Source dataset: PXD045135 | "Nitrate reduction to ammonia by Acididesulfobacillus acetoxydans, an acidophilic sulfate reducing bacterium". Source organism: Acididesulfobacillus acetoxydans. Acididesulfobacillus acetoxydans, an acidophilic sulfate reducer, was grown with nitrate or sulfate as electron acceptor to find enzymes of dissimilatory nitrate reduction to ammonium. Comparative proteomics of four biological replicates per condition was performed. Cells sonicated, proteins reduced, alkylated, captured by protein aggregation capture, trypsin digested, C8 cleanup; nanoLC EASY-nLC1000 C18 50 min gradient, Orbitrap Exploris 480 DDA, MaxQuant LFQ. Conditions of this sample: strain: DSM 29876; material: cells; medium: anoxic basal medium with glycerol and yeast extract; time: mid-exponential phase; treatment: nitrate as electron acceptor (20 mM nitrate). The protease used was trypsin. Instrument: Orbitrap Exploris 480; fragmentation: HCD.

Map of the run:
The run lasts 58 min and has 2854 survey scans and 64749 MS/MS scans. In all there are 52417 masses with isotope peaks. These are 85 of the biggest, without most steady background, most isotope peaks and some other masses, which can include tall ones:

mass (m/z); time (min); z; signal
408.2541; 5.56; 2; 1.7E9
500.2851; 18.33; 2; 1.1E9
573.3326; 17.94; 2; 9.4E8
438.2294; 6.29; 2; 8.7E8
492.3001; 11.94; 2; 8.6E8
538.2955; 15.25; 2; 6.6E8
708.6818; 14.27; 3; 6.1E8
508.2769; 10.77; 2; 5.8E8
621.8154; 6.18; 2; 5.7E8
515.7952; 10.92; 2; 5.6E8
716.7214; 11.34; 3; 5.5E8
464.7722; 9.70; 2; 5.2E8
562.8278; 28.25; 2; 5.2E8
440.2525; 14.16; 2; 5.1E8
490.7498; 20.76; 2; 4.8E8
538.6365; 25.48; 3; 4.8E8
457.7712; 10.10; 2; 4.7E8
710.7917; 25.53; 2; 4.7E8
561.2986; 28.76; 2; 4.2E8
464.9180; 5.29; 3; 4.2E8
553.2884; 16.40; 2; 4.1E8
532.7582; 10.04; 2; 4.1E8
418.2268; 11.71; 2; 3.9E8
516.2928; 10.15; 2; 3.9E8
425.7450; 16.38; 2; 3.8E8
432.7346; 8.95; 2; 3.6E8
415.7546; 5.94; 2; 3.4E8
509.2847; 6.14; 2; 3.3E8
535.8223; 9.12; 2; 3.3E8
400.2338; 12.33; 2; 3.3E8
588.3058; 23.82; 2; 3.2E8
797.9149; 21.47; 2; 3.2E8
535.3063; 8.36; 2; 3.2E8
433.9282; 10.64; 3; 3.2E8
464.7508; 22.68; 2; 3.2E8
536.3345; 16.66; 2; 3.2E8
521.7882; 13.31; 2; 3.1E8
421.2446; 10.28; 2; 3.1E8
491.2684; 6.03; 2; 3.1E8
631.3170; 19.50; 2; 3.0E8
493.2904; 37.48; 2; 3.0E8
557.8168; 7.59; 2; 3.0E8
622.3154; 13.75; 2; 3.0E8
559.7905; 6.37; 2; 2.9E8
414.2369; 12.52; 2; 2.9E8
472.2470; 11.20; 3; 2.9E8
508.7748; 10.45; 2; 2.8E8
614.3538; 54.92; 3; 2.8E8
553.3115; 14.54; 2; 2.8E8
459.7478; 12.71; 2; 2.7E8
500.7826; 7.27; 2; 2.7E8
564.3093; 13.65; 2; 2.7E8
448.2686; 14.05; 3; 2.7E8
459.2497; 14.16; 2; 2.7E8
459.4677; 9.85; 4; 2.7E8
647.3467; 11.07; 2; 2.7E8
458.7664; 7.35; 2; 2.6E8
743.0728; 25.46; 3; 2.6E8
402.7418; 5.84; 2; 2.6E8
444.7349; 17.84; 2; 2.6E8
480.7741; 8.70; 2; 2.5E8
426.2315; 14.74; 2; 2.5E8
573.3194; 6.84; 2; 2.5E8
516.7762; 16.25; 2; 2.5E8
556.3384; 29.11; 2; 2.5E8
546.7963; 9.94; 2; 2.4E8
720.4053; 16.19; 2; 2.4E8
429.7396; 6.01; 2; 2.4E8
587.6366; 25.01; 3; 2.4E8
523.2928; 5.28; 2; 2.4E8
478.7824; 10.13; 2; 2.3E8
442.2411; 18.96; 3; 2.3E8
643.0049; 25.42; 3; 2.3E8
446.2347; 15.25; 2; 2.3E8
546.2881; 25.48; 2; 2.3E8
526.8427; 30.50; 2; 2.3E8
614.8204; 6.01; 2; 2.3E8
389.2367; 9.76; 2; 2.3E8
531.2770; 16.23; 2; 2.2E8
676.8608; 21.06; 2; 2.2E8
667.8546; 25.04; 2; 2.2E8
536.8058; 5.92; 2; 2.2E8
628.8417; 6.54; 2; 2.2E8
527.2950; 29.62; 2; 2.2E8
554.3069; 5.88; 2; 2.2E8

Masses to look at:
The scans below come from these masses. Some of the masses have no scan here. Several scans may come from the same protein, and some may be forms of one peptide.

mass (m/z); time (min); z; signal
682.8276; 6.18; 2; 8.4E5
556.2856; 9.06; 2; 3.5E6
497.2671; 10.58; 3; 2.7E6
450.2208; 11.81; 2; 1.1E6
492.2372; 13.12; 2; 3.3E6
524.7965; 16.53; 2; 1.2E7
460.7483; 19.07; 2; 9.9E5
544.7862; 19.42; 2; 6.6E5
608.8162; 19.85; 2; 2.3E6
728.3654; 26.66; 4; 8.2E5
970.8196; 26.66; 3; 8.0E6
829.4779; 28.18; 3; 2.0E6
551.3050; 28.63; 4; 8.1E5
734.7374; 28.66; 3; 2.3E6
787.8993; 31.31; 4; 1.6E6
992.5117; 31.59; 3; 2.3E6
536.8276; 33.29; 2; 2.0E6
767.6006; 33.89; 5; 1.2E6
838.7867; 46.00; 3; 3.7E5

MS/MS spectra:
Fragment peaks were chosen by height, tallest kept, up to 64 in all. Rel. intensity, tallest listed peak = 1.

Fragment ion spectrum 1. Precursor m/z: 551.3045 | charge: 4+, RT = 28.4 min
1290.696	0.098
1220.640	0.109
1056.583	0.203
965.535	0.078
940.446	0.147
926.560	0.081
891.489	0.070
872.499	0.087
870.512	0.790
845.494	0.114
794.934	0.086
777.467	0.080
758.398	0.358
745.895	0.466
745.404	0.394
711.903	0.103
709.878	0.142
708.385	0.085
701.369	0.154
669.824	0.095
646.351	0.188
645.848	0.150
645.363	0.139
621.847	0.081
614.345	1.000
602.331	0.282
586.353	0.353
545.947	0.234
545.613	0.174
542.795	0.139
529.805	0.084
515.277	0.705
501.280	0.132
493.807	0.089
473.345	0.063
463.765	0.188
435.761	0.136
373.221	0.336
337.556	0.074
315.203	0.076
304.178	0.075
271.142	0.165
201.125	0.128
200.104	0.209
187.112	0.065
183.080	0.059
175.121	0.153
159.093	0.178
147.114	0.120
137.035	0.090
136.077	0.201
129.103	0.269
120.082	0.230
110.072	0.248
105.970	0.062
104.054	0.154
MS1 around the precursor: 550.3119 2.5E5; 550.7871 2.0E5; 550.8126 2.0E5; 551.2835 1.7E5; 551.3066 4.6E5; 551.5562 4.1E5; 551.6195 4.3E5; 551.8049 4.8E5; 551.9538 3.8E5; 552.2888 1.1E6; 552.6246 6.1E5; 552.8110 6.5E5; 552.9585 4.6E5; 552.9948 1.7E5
Peptide: RFPNVVAQAYWPKEEVLR
Estimated confidence: very high
Other possibilities: none
Protein: Polymerase beta nucleotidyltransferase domain-containing protein (DEACI_0636, A0A8S0XV38)
Ions assigned: 120.082 (F immonium), 136.077 (Y immonium), 159.093 (W immonium), 175.121 (y1), 200.104 (internal AQ), 271.142 (internal AQA), 304.178 (b2), 435.761 (y7++), 515.277 (b4), 586.353 (a5), 614.345 (b5), 645.363 (y5), 645.848 (y10++), 646.351 (y10++ isotope), 701.369 (y11-NH3++), 709.878 (y11++), 745.404 (y12++), 794.934 (y13++), 870.512 (y7), 965.535 (b9-H2O), 1056.583 (y8), 1290.696 (y10)
Further peaks fit a co-eluting peptide: GKYTVEFDLTQPTR (3+, m/z 552.29): 373.221 (y3), 501.280 (y4), 602.331 (y5), 940.446 (b8)

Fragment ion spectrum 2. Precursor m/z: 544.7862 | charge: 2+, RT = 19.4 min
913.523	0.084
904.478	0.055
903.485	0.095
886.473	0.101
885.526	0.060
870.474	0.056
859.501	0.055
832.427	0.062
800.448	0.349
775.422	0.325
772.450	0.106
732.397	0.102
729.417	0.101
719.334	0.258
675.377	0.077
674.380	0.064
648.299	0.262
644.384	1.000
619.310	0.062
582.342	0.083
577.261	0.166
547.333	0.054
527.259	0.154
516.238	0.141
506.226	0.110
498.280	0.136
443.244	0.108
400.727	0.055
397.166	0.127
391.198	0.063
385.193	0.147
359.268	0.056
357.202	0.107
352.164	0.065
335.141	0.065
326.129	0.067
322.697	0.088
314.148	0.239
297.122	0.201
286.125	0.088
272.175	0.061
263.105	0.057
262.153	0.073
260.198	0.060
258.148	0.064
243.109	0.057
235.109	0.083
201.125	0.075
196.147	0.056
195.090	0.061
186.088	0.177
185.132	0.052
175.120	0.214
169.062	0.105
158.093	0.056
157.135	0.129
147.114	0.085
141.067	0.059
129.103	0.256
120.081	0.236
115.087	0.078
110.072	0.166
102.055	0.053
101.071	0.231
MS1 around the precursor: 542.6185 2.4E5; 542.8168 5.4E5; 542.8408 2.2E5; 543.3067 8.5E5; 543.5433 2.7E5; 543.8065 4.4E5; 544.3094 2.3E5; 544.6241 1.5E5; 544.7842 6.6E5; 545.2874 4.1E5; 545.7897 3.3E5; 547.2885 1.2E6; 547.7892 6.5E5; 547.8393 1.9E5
Peptide: ANQMPGMVLK
Estimated confidence: very high
Other possibilities: none
Protein: Flagellin (DEACI_2053, A0A8S0Y4S5)
Ions assigned: 101.071 (Q immonium), 129.103 (y1-H2O), 147.114 (y1), 158.093 (a2), 169.062 (b2-NH3), 186.088 (b2), 260.198 (y2), 286.125 (internal MPG), 297.122 (b3-NH3), 314.148 (b3), 322.697 (y6++), 359.268 (y3), 385.193 (internal PGMV), 498.280 (internal PGMVL), 547.333 (y5), 644.384 (y6), 775.422 (y7), 903.485 (y8)

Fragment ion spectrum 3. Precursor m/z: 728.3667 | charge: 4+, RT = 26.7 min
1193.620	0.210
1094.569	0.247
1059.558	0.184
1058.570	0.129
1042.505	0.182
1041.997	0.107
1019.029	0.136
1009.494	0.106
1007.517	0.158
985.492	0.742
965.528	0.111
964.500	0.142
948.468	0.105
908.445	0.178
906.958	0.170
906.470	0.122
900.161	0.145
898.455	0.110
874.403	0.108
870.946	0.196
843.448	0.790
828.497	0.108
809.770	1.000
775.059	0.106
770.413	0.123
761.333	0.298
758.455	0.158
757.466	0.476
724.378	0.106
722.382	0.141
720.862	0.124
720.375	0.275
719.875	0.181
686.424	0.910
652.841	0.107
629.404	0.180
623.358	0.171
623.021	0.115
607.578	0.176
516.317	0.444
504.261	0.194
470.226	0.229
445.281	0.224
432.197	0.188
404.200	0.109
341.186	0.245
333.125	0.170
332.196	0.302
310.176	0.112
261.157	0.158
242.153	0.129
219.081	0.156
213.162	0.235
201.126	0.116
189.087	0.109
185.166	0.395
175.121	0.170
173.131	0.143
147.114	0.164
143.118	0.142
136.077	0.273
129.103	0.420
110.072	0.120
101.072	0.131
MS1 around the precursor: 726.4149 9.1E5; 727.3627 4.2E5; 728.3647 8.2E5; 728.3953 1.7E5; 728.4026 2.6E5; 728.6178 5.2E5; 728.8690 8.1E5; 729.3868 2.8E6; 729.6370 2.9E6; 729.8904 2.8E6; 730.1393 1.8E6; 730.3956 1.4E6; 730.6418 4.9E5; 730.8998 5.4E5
Peptide: MSNVSNQLSSGYKINSAADDAAGLAIANK
Estimated confidence: very high
Other possibilities: none
Protein: Flagellin (DEACI_2053, A0A8S0Y4S5)
Ions assigned: 101.072 (Q immonium), 129.103 (y1-H2O), 136.077 (Y immonium), 147.114 (y1), 219.081 (b2), 242.153 (internal AGL), 261.157 (y2), 332.196 (y3), 333.125 (b3), 404.200 (a4), 432.197 (b4), 445.281 (y4), 516.317 (y5), 629.404 (y6), 686.424 (y7), 757.466 (y8), 761.333 (b7), 828.497 (y9), 874.403 (b8), 1019.029 (y21++), 1041.997 (b20++), 1042.505 (b20++ isotope), 1058.570 (y11)

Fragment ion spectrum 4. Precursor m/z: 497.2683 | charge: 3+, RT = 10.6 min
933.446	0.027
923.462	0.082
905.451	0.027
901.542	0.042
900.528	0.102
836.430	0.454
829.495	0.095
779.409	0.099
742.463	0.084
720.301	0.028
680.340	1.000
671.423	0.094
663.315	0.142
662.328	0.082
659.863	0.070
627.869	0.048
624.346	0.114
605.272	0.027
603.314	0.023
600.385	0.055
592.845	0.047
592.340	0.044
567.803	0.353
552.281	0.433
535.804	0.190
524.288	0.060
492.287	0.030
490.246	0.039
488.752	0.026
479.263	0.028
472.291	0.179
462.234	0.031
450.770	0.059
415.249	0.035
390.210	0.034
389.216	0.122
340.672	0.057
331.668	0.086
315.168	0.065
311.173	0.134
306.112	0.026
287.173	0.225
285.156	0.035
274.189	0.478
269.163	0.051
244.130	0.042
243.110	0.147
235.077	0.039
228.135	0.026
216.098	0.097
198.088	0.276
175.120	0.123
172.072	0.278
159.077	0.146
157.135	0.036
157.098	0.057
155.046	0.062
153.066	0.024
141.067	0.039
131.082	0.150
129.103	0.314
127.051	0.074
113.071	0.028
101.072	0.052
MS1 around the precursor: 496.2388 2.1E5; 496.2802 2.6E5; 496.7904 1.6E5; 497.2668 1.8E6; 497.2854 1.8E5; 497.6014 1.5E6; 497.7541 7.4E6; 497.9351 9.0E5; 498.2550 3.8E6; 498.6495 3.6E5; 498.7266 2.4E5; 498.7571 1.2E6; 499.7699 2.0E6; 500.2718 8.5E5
Peptide: GNALSM[+15.9949]ASAAKPISR
Estimated confidence: very high
Other possibilities: none
Protein: Polymerase beta nucleotidyltransferase domain-containing protein (DEACI_0636, A0A8S0XV38)
Ions assigned: 155.046 (b2-NH3), 172.072 (b2), 175.120 (y1), 228.135 (y4-NH3++), 243.110 (b3), 306.112 (internal SM[+15.9949]A), 415.249 (y8++), 450.770 (y9++), 472.291 (y4), 492.287 (y10-CH4SO++), 524.288 (y10++), 535.804 (y11-CH4SO++), 567.803 (y11++), 600.385 (y5), 624.346 (y12++), 627.869 (y13-CH4SO++), 659.863 (y13++), 671.423 (y6), 742.463 (y7), 829.495 (y8), 900.528 (y9)
Further peaks fit a co-eluting peptide: ASGVQYDVR (2+, m/z 497.75): 159.077 (b2), 216.098 (b3), 274.189 (y2), 315.168 (b4), 389.216 (y3), 552.281 (y4), 680.340 (y5), 779.409 (y6), 836.430 (y7), 923.462 (y8)

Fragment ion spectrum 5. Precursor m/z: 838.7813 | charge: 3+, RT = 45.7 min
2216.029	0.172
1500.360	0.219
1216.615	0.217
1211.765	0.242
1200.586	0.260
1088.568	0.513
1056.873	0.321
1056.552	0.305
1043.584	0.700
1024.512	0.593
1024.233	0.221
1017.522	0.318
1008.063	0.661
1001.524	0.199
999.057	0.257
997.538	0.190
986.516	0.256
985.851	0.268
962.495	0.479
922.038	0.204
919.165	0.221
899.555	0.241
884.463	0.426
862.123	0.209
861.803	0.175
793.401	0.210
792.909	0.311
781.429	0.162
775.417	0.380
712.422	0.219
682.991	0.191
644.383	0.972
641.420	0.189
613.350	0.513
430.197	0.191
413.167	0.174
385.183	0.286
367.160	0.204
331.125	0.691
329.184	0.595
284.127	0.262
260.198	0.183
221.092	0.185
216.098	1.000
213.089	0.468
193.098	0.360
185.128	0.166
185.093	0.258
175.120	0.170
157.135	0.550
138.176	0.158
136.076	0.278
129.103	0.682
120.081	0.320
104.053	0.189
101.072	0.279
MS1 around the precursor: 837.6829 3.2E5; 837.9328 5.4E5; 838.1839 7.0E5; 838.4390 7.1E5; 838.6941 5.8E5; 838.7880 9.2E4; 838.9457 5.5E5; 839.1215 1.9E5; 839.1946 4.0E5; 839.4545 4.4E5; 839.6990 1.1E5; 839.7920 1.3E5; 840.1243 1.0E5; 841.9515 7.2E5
Relative to scan 2, the neutral mass is about 1425.76 Da heavier. The peaks in common include that scan's y2, y6 and y7.
Peptide: SQILVNAGISMLAQANQMPGMVLK
Estimated confidence: high
Other possibilities: none
Protein: Flagellin (DEACI_2053, A0A8S0Y4S5)
Ions assigned: 101.072 (Q immonium), 104.053 (M immonium), 129.103 (y1-H2O), 216.098 (b2), 260.198 (y2), 329.184 (b3), 385.183 (internal AQAN), 644.383 (y6), 775.417 (y7), 1017.522 (y9), 1088.568 (y10), 1216.615 (y11)

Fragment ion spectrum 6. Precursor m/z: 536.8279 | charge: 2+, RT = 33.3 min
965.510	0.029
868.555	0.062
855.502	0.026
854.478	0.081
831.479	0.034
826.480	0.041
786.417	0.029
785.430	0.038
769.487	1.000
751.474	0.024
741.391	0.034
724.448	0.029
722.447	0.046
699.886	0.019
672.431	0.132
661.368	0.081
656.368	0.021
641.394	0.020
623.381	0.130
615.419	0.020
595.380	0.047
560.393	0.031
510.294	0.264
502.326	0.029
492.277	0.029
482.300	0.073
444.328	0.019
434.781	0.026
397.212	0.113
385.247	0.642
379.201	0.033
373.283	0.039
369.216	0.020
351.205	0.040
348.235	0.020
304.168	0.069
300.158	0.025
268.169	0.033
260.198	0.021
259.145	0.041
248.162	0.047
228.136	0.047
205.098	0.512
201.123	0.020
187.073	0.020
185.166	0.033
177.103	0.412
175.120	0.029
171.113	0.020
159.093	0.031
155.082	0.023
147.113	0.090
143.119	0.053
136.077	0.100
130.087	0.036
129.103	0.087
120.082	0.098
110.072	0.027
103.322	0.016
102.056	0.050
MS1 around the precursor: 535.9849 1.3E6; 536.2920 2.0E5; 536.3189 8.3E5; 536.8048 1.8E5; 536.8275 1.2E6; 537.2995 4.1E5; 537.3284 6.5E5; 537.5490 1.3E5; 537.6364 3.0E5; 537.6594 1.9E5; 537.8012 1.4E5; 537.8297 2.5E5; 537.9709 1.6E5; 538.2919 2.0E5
Peptide: GFVPGLELIK
Estimated confidence: very high
Other possibilities: none
Protein: Undecaprenyldiphospho-muramoylpentapeptide beta-N-acetylglucosaminyltransferase (DEACI_0885, A0A8S0VVY9)
Ions assigned: 102.056 (E immonium), 120.082 (F immonium), 129.103 (y1-H2O), 130.087 (y1-NH3), 143.119 (internal GL-CO), 147.113 (y1), 155.082 (internal PG), 171.113 (internal GL), 177.103 (a2), 205.098 (b2), 260.198 (y2), 268.169 (internal PGL), 300.158 (internal GLE), 304.168 (b3), 373.283 (y3), 385.247 (y7++), 397.212 (internal PGLE), 434.781 (y8++), 502.326 (y4), 510.294 (internal PGLEL), 623.381 (internal PGLELI), 672.431 (y6), 751.474 (y7-H2O), 769.487 (y7), 868.555 (y8)

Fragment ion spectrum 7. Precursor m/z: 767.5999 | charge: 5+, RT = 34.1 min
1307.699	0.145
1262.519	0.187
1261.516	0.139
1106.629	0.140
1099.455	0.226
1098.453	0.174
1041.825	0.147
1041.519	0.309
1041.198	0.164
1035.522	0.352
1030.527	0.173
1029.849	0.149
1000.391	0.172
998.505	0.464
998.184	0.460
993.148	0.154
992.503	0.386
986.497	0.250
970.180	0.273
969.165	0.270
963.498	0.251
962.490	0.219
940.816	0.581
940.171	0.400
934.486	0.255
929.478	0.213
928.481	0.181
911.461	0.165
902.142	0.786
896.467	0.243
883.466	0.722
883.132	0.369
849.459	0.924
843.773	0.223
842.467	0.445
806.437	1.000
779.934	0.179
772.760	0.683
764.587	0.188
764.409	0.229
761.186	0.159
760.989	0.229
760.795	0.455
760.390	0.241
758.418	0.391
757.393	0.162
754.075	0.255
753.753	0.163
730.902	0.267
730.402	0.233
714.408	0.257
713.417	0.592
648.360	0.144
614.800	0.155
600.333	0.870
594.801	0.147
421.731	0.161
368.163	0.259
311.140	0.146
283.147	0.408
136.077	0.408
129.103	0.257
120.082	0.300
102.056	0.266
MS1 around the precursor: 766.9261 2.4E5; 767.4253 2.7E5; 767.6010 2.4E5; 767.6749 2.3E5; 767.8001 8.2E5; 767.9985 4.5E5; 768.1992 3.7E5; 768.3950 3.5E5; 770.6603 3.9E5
Peptide: MRQLAIESSNGTETGSDRTQIVTELQQLRSEISR
Estimated confidence: high
Other possibilities: none
Protein: Flagellin (DEACI_2053, A0A8S0Y4S5)
Ions assigned: 102.056 (E immonium), 421.731 (b7++), 600.333 (b5), 713.417 (b6), 730.402 (y12++), 730.902 (y12++ isotope), 753.753 (y19+++), 772.760 (y20+++), 779.934 (y13++), 806.437 (y21+++), 842.467 (b7), 849.459 (y22+++), 883.132 (y23+++), 883.466 (y23+++ isotope), 902.142 (y24+++), 911.461 (b8-H2O), 929.478 (b8), 940.171 (y25+++), 969.165 (y26+++), 998.184 (y27+++), 998.505 (b9-H2O), 1029.849 (b28+++), 1041.198 (y28+++)

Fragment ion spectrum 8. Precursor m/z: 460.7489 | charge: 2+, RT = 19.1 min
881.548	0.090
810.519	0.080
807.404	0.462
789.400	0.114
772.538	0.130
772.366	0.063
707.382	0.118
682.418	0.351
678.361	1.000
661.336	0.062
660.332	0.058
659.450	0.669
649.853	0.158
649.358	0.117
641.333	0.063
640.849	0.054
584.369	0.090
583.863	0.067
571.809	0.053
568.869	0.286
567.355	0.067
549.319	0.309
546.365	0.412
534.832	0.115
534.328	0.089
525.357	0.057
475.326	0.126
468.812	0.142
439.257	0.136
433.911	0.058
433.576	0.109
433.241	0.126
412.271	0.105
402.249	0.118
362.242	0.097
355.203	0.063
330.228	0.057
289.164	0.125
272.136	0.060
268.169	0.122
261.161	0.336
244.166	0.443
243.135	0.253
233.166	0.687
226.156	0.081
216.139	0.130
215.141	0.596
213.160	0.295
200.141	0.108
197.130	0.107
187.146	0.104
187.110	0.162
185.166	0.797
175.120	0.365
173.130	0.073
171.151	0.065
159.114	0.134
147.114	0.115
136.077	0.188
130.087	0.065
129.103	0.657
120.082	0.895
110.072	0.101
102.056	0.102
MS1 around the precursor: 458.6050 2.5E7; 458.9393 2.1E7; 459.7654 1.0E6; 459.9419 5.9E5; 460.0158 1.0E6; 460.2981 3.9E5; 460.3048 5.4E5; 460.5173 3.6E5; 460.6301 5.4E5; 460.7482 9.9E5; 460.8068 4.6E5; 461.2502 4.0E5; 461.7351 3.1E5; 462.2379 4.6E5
Peptide: LEEFLNR
Estimated confidence: very high
Other possibilities: none
Protein: Polymerase beta nucleotidyltransferase domain-containing protein (DEACI_0636, A0A8S0XV38)
Ions assigned: 102.056 (E immonium), 120.082 (F immonium), 175.120 (y1), 215.141 (a2), 243.135 (b2), 272.136 (y2-NH3), 289.164 (y2), 402.249 (y3), 549.319 (y4), 661.336 (y5-NH3), 678.361 (y5), 789.400 (y6-H2O), 807.404 (y6)

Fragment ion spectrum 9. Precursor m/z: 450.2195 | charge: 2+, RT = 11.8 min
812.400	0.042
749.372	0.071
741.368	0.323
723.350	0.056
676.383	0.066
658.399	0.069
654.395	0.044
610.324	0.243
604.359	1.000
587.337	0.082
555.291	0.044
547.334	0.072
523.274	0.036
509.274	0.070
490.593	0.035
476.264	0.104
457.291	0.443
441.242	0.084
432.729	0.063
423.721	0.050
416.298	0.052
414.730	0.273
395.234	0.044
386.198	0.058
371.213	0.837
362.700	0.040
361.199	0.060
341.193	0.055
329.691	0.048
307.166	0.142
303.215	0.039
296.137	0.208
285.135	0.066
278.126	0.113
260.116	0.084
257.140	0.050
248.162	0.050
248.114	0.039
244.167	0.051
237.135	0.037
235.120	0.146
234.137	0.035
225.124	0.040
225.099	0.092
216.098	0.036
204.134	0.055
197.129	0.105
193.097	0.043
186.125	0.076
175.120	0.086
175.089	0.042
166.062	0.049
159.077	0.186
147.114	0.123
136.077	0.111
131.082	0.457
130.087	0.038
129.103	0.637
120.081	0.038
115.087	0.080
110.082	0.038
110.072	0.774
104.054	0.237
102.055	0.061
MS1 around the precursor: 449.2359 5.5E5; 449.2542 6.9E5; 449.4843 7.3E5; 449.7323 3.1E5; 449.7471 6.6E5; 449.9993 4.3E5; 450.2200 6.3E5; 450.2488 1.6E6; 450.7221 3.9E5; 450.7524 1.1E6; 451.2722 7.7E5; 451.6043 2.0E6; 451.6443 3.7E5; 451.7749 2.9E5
Peptide: SAMTNFTK
Estimated confidence: very high
Other possibilities: none
Protein: Flagellin (DEACI_2053, A0A8S0Y4S5)
Ions assigned: 104.054 (M immonium), 120.081 (F immonium), 129.103 (y1-H2O), 130.087 (y1-NH3), 131.082 (a2), 147.114 (y1), 159.077 (b2), 248.162 (y2), 395.234 (y3), 509.274 (y4), 610.324 (y5), 723.350 (y6-H2O), 741.368 (y6), 812.400 (y7)

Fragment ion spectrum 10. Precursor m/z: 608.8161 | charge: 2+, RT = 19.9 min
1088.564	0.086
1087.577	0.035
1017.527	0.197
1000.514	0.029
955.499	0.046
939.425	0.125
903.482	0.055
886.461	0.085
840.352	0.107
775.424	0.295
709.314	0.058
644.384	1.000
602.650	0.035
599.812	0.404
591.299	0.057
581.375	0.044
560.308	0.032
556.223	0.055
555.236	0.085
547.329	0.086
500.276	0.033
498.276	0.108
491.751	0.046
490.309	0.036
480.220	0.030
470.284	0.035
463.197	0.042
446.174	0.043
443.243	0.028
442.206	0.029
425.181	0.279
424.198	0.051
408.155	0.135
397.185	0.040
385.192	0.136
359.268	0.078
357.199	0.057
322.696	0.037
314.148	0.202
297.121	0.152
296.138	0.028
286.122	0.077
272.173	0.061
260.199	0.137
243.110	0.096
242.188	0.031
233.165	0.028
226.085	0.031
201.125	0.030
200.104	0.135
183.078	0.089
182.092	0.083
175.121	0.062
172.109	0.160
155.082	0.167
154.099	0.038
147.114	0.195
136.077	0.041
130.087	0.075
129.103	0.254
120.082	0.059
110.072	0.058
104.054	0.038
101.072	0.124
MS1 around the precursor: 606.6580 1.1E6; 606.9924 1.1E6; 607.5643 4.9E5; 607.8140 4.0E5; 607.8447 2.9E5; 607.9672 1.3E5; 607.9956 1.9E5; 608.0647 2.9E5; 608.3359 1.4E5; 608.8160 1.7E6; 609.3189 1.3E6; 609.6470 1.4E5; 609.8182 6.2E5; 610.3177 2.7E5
Relative to scan 2, the neutral mass is about 128.06 Da heavier. Shared peaks include scan 2's y1, y2, y3, y5, y6, y6++, y7 and y8. Shifted by that mass: that scan's b2 to 314.148 (b3 here), b3 to 442.206 (b4 here).
Peptide: QANQMPGMVLK
Estimated confidence: very high
Other possibilities: none
Protein: Flagellin (DEACI_2053, A0A8S0Y4S5)
Ions assigned: 101.072 (a1), 104.054 (M immonium), 129.103 (y1-H2O), 130.087 (y1-NH3), 147.114 (y1), 155.082 (internal PG), 172.109 (a2), 182.092 (b2-H2O), 183.078 (b2-NH3), 200.104 (b2), 242.188 (y2-H2O), 243.110 (internal NQ), 260.199 (y2), 286.122 (internal MPG), 296.138 (b3-H2O), 297.121 (b3-NH3), 314.148 (b3), 322.696 (y6++), 359.268 (y3), 385.192 (internal PGMV), 424.198 (b4-H2O), 425.181 (b4-NH3), 442.206 (b4), 490.309 (y4), 498.276 (internal PGMVL), 547.329 (y5), 555.236 (b5-H2O), 556.223 (b5-NH3), 599.812 (precursor-H2O++), 644.384 (y6), 709.314 (b7-H2O), 775.424 (y7), 840.352 (b8-H2O), 886.461 (y8-NH3), 903.482 (y8), 939.425 (b9-H2O), 1017.527 (y9), 1088.564 (y10)

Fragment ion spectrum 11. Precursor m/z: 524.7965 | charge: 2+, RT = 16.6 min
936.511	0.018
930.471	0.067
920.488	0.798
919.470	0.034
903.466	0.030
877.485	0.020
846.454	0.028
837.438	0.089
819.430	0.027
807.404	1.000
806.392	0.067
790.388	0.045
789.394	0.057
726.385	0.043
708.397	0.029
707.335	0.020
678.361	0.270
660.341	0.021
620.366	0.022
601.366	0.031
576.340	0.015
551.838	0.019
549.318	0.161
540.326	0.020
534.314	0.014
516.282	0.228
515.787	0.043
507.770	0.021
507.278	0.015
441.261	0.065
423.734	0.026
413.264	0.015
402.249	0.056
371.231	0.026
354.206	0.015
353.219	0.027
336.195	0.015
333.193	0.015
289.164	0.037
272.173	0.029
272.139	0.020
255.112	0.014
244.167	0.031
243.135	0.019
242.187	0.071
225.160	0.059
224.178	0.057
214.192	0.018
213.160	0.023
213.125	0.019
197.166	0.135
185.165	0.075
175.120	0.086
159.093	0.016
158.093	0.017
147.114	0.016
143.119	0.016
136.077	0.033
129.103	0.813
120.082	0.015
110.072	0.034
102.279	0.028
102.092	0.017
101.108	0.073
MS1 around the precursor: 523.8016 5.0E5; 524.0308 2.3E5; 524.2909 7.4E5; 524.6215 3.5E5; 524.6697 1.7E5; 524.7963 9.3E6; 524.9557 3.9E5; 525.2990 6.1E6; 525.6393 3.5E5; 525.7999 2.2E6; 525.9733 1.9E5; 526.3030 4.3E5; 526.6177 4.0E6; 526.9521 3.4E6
Against scan 8, the neutral mass is about 128.10 Da heavier. Recurring here: scan 8's y1, y2, y3, y4, y5 and y6. Shifted by that mass: that scan's b2 to 371.231 (b3 here).
Peptide: KLEEFLNR
Estimated confidence: very high
Other possibilities: none
Protein: Polymerase beta nucleotidyltransferase domain-containing protein (DEACI_0636, A0A8S0XV38)
Ions assigned: 101.108 (a1), 120.082 (F immonium), 158.093 (y1-NH3), 175.120 (y1), 214.192 (a2), 224.178 (b2-H2O), 225.160 (b2-NH3), 242.187 (b2), 243.135 (internal LE), 272.139 (y2-NH3), 289.164 (y2), 353.219 (b3-H2O), 354.206 (b3-NH3), 371.231 (b3), 402.249 (y3), 515.787 (precursor-H2O++), 516.282 (precursor-NH3++), 549.318 (y4), 678.361 (y5), 789.394 (y6-H2O), 807.404 (y6), 903.466 (y7-NH3), 920.488 (y7)

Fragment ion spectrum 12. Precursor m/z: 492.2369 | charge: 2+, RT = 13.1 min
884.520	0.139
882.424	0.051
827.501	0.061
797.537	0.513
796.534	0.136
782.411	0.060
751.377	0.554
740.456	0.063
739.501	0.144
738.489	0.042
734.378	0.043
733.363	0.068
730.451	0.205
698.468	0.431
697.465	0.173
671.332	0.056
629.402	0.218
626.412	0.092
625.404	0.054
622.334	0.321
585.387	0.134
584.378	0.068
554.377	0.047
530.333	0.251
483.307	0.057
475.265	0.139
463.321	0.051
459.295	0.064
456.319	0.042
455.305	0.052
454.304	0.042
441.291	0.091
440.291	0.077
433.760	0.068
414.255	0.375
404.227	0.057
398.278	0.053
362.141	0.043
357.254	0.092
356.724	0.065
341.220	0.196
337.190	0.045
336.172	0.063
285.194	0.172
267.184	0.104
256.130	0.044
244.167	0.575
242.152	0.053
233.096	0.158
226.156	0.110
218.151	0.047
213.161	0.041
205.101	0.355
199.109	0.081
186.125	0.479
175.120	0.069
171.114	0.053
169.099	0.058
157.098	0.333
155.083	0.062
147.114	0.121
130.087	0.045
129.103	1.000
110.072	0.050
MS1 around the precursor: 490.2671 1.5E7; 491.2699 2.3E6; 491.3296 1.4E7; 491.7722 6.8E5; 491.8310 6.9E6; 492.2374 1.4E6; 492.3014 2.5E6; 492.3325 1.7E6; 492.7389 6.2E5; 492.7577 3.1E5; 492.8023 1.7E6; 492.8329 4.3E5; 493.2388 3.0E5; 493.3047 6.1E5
Peptide: TMEFATQR
Estimated confidence: very high
Other possibilities: none
Protein: Undecaprenyldiphospho-muramoylpentapeptide beta-N-acetylglucosaminyltransferase (DEACI_0885, A0A8S0VVY9)
Ions assigned: 175.120 (y1), 205.101 (a2), 233.096 (b2), 362.141 (b3), 404.227 (y3), 475.265 (y4), 622.334 (y5), 733.363 (y6-H2O), 751.377 (y6), 882.424 (y7)
Further peaks fit a co-eluting peptide: GKVLQVLPK (2+, m/z 491.33): 147.114 (y1), 186.125 (b2), 244.167 (y2), 285.194 (b3), 357.254 (y3), 398.278 (b4), 456.319 (y4), 584.378 (y5), 625.404 (b6), 697.465 (y6), 738.489 (b7), 796.534 (y7)

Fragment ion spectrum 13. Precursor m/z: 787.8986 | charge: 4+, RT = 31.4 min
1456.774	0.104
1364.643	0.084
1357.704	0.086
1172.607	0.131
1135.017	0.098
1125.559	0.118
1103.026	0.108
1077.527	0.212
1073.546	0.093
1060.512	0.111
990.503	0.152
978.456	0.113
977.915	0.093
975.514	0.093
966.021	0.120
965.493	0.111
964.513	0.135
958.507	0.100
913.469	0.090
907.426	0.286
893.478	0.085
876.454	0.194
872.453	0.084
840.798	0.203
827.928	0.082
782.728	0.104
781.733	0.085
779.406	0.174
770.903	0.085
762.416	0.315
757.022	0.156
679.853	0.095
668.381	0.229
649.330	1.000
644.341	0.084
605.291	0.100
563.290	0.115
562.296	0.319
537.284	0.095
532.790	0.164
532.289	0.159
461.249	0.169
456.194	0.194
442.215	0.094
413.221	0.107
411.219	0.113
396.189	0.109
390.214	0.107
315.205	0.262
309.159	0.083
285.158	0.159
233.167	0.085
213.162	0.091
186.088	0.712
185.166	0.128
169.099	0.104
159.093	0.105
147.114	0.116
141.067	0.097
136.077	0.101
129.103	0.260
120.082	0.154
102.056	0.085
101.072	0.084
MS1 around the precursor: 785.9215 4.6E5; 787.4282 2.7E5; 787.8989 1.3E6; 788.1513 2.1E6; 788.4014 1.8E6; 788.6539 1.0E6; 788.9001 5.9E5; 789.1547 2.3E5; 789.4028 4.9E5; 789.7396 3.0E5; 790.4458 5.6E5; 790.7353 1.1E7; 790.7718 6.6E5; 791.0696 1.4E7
Peptide: ANVGAVEDRLNFAVTNLGTESNNLSTAQSR
Estimated confidence: very high
Other possibilities: none
Protein: Flagellin (DEACI_2053, A0A8S0Y4S5)
Ions assigned: 101.072 (Q immonium), 102.056 (E immonium), 120.082 (F immonium), 186.088 (b2), 285.158 (b3), 390.214 (y3), 396.189 (b5-NH3), 413.221 (b5), 461.249 (y4), 562.296 (y5), 649.330 (y6), 762.416 (y7), 770.903 (b15-NH3++), 779.406 (b15++), 827.928 (b16-NH3++), 876.454 (y8), 990.503 (y9), 1060.512 (y10-NH3), 1077.527 (y10), 1357.704 (b13), 1364.643 (y13), 1456.774 (b14)

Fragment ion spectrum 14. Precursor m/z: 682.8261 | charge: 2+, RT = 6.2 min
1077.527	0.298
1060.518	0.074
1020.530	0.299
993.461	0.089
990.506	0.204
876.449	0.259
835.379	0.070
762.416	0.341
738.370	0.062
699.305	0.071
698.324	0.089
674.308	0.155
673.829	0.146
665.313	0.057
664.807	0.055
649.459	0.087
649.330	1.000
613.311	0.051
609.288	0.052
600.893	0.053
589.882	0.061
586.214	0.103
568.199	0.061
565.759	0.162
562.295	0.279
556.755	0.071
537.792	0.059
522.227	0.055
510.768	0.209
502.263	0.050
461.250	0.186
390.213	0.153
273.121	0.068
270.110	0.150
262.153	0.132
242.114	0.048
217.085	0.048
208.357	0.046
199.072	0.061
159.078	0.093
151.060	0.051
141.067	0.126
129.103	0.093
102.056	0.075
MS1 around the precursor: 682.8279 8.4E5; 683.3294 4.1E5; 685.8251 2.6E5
Compared with scan 13, the neutral mass is about 1783.93 Da lighter. Recurring here: that scan's y3, y4, y5, y6, y7, y9 and y10.
Peptide: GTESNNLSTAQSR
Estimated confidence: very high
Other possibilities: none
Protein: Flagellin (DEACI_2053, A0A8S0Y4S5)
Ions assigned: 102.056 (E immonium), 141.067 (b2-H2O), 159.078 (b2), 199.072 (internal ES-H2O), 217.085 (internal ES), 262.153 (y2), 270.110 (b3-H2O), 390.213 (y3), 461.250 (y4), 562.295 (y5), 586.214 (b6-NH3), 649.330 (y6), 673.829 (precursor-H2O++), 699.305 (b7-NH3), 762.416 (y7), 990.506 (y9), 1060.518 (y10-NH3), 1077.527 (y10)

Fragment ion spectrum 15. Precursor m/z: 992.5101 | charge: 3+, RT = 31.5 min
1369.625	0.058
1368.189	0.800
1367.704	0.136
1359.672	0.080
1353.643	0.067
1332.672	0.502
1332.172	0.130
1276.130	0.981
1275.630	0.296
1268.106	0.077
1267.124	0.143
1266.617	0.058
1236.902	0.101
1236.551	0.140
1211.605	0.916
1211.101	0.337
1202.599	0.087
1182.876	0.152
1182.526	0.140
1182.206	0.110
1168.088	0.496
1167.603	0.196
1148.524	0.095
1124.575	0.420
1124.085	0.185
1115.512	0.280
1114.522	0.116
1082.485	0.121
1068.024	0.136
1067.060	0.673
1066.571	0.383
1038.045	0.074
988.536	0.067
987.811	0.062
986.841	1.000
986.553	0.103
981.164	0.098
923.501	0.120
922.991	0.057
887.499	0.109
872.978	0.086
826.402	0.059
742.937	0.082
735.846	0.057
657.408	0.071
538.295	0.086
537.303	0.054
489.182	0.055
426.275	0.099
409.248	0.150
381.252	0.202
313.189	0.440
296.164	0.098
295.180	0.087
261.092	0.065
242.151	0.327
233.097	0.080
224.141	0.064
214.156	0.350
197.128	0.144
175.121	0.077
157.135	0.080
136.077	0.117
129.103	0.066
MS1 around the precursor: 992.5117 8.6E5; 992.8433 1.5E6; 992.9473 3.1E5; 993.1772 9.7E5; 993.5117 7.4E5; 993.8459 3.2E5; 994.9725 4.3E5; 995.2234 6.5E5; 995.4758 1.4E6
Peptide: QLAIESSN[+0.9840]GTETGSDRTQIVTELQQLR
Estimated confidence: high
Other possibilities: none
Protein: Flagellin (DEACI_2053, A0A8S0Y4S5)
Ions assigned: 175.121 (y1), 214.156 (a2), 224.141 (b2-H2O), 242.151 (b2), 295.180 (b3-H2O), 296.164 (b3-NH3), 313.189 (b3), 409.248 (b4-NH3), 426.275 (b4), 537.303 (b5-H2O), 538.295 (b5-NH3), 657.408 (y5), 742.937 (y12++), 826.402 (b8-H2O), 887.499 (y7), 922.991 (y16++), 986.553 (y8), 986.841 (precursor-NH3+++), 1038.045 (y18++), 1066.571 (y19++), 1124.085 (y20++), 1167.603 (y21++), 1202.599 (y22-NH3++), 1211.101 (y22++), 1211.605 (y22++ isotope), 1266.617 (y23-H2O++), 1267.124 (y23-NH3++), 1275.630 (y23++), 1332.172 (y24++), 1367.704 (y25++)

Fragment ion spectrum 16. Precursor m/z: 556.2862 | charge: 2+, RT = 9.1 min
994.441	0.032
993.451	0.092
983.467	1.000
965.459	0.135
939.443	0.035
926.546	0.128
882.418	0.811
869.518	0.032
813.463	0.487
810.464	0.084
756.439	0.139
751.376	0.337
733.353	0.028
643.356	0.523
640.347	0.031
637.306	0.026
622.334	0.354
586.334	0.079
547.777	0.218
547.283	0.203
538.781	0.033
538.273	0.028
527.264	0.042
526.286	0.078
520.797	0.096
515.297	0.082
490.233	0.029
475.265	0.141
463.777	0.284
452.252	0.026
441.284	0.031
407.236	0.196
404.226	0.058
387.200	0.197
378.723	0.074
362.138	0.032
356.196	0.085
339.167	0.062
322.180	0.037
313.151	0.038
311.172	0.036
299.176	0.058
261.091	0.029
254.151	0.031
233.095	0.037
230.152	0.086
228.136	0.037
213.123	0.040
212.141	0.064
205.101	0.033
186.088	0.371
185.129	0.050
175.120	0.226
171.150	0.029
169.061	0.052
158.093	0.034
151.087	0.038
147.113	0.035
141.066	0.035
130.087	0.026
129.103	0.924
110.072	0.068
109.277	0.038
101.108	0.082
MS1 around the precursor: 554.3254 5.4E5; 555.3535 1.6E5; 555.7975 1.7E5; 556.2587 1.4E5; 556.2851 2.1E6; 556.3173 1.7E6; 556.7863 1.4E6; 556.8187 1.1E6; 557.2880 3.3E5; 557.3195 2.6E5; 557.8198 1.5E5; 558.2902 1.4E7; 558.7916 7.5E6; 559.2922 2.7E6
Compared with scan 12, the neutral mass is about 128.10 Da heavier. The peaks in common include that scan's y1, y3, y4, y5, y6 and y7. Shifted by that mass: that scan's b3 to 490.233 (b4 here).
Peptide: KTMEFATQR
Estimated confidence: very high
Other possibilities: none
Protein: Undecaprenyldiphospho-muramoylpentapeptide beta-N-acetylglucosaminyltransferase (DEACI_0885, A0A8S0VVY9)
Ions assigned: 101.108 (a1), 158.093 (y1-NH3), 175.120 (y1), 205.101 (internal TM-CO), 212.141 (b2-H2O), 213.123 (b2-NH3), 230.152 (b2), 233.095 (internal TM), 261.091 (internal ME), 362.138 (internal TME), 387.200 (y3-NH3), 404.226 (y3), 475.265 (y4), 490.233 (b4), 547.283 (precursor-H2O++), 547.777 (precursor-NH3++), 622.334 (y5), 637.306 (b5), 751.376 (y6), 882.418 (y7), 965.459 (y8-H2O), 983.467 (y8)
Further peaks fit a co-eluting peptide: ANLGLGAKPDR (2+, m/z 556.32): 186.088 (b2), 356.196 (b4), 515.297 (y4), 586.334 (y5), 643.356 (y6), 756.439 (y7), 813.463 (y8), 926.546 (y9)

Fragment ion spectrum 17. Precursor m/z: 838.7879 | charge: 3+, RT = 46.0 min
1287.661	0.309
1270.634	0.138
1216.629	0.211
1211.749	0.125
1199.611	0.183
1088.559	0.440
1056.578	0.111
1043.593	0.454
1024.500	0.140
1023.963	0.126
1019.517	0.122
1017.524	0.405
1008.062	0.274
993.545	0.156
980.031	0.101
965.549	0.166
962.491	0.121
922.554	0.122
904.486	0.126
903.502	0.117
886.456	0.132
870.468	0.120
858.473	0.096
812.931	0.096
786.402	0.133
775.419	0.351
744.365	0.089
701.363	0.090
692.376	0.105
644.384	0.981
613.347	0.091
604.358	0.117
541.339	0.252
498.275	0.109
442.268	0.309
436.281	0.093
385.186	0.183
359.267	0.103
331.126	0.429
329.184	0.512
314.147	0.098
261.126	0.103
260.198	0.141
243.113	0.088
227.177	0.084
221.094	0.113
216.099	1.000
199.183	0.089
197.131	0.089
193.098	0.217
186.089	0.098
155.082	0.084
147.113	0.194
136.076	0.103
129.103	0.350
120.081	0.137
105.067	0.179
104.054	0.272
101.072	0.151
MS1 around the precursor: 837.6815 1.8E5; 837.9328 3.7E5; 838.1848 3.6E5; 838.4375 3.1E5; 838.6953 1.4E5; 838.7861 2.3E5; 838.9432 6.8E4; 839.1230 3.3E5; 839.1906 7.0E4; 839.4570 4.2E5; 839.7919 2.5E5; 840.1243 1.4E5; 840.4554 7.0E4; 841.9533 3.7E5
Same precursor as scan 5 and at about the same time. Shared peaks include that scan's b2, b3, y2, y6, y7, y9, y10 and y11.
Peptide: SQILVNAGISMLAQANQMPGMVLK
Estimated confidence: very high
Other possibilities: none
Protein: Flagellin (DEACI_2053, A0A8S0Y4S5)
Ions assigned: 101.072 (Q immonium), 104.054 (M immonium), 129.103 (y1-H2O), 147.113 (y1), 155.082 (internal PG), 186.089 (internal NA), 199.183 (internal IL-CO), 216.099 (b2), 227.177 (internal IL), 260.198 (y2), 314.147 (internal QAN), 329.184 (b3), 359.267 (y3), 385.186 (internal AQAN), 442.268 (b4), 498.275 (internal PGMVL), 541.339 (b5), 644.384 (y6), 775.419 (y7), 886.456 (y8-NH3), 965.549 (b10-H2O), 1017.524 (y9), 1088.559 (y10), 1216.629 (y11), 1270.634 (y12-NH3), 1287.661 (y12)

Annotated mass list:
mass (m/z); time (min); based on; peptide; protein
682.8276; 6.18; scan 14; GTESNNLSTAQSR; Flagellin (A0A8S0Y4S5)
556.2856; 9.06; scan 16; KTMEFATQR; Undecaprenyldiphospho-muramoylpentapeptide beta-N-acetylglucosaminyltransferase (A0A8S0VVY9)
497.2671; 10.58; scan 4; GNALSM[+15.9949]ASAAKPISR; Polymerase beta nucleotidyltransferase domain-containing protein (A0A8S0XV38)
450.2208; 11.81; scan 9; SAMTNFTK; Flagellin (A0A8S0Y4S5)
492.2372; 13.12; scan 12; TMEFATQR; Undecaprenyldiphospho-muramoylpentapeptide beta-N-acetylglucosaminyltransferase (A0A8S0VVY9)
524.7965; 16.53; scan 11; KLEEFLNR; Polymerase beta nucleotidyltransferase domain-containing protein (A0A8S0XV38)
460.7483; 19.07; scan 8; LEEFLNR; Polymerase beta nucleotidyltransferase domain-containing protein (A0A8S0XV38)
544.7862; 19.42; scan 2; ANQMPGMVLK; Flagellin (A0A8S0Y4S5)
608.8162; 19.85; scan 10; QANQMPGMVLK; Flagellin (A0A8S0Y4S5)
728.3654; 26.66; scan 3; MSNVSNQLSSGYKINSAADDAAGLAIANK; Flagellin (A0A8S0Y4S5)
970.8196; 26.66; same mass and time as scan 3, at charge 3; MSNVSNQLSSGYKINSAADDAAGLAIANK; Flagellin (A0A8S0Y4S5)
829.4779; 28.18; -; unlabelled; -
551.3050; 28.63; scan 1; RFPNVVAQAYWPKEEVLR; Polymerase beta nucleotidyltransferase domain-containing protein (A0A8S0XV38)
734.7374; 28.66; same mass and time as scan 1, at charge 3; RFPNVVAQAYWPKEEVLR; Polymerase beta nucleotidyltransferase domain-containing protein (A0A8S0XV38)
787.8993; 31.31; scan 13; ANVGAVEDRLNFAVTNLGTESNNLSTAQSR; Flagellin (A0A8S0Y4S5)
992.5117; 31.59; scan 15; QLAIESSN[+0.9840]GTETGSDRTQIVTELQQLR; Flagellin (A0A8S0Y4S5)
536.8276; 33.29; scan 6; GFVPGLELIK; Undecaprenyldiphospho-muramoylpentapeptide beta-N-acetylglucosaminyltransferase (A0A8S0VVY9)
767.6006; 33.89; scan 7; MRQLAIESSNGTETGSDRTQIVTELQQLRSEISR; Flagellin (A0A8S0Y4S5)
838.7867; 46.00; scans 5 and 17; SQILVNAGISMLAQANQMPGMVLK; Flagellin (A0A8S0Y4S5)

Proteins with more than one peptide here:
- Scans 1, 4, 8 and 11: 4 peptides of Polymerase beta nucleotidyltransferase domain-containing protein (DEACI_0636, A0A8S0XV38). These scans cover residues 76-90, 96-103 and 165-182 of its 213 residues.
- Scans 2, 3, 5, 7, 9, 10, 13, 14, 15 and 17: 9 peptides of Flagellin (DEACI_2053, A0A8S0Y4S5). These scans cover residues 25-53, 92-125, 214-243 and 251-282 of its 285 residues.
- Scans 6, 12 and 16: 3 peptides of Undecaprenyldiphospho-muramoylpentapeptide beta-N-acetylglucosaminyltransferase (DEACI_0885, A0A8S0VVY9). These scans cover residues 135-143 and 278-287 of its 396 residues.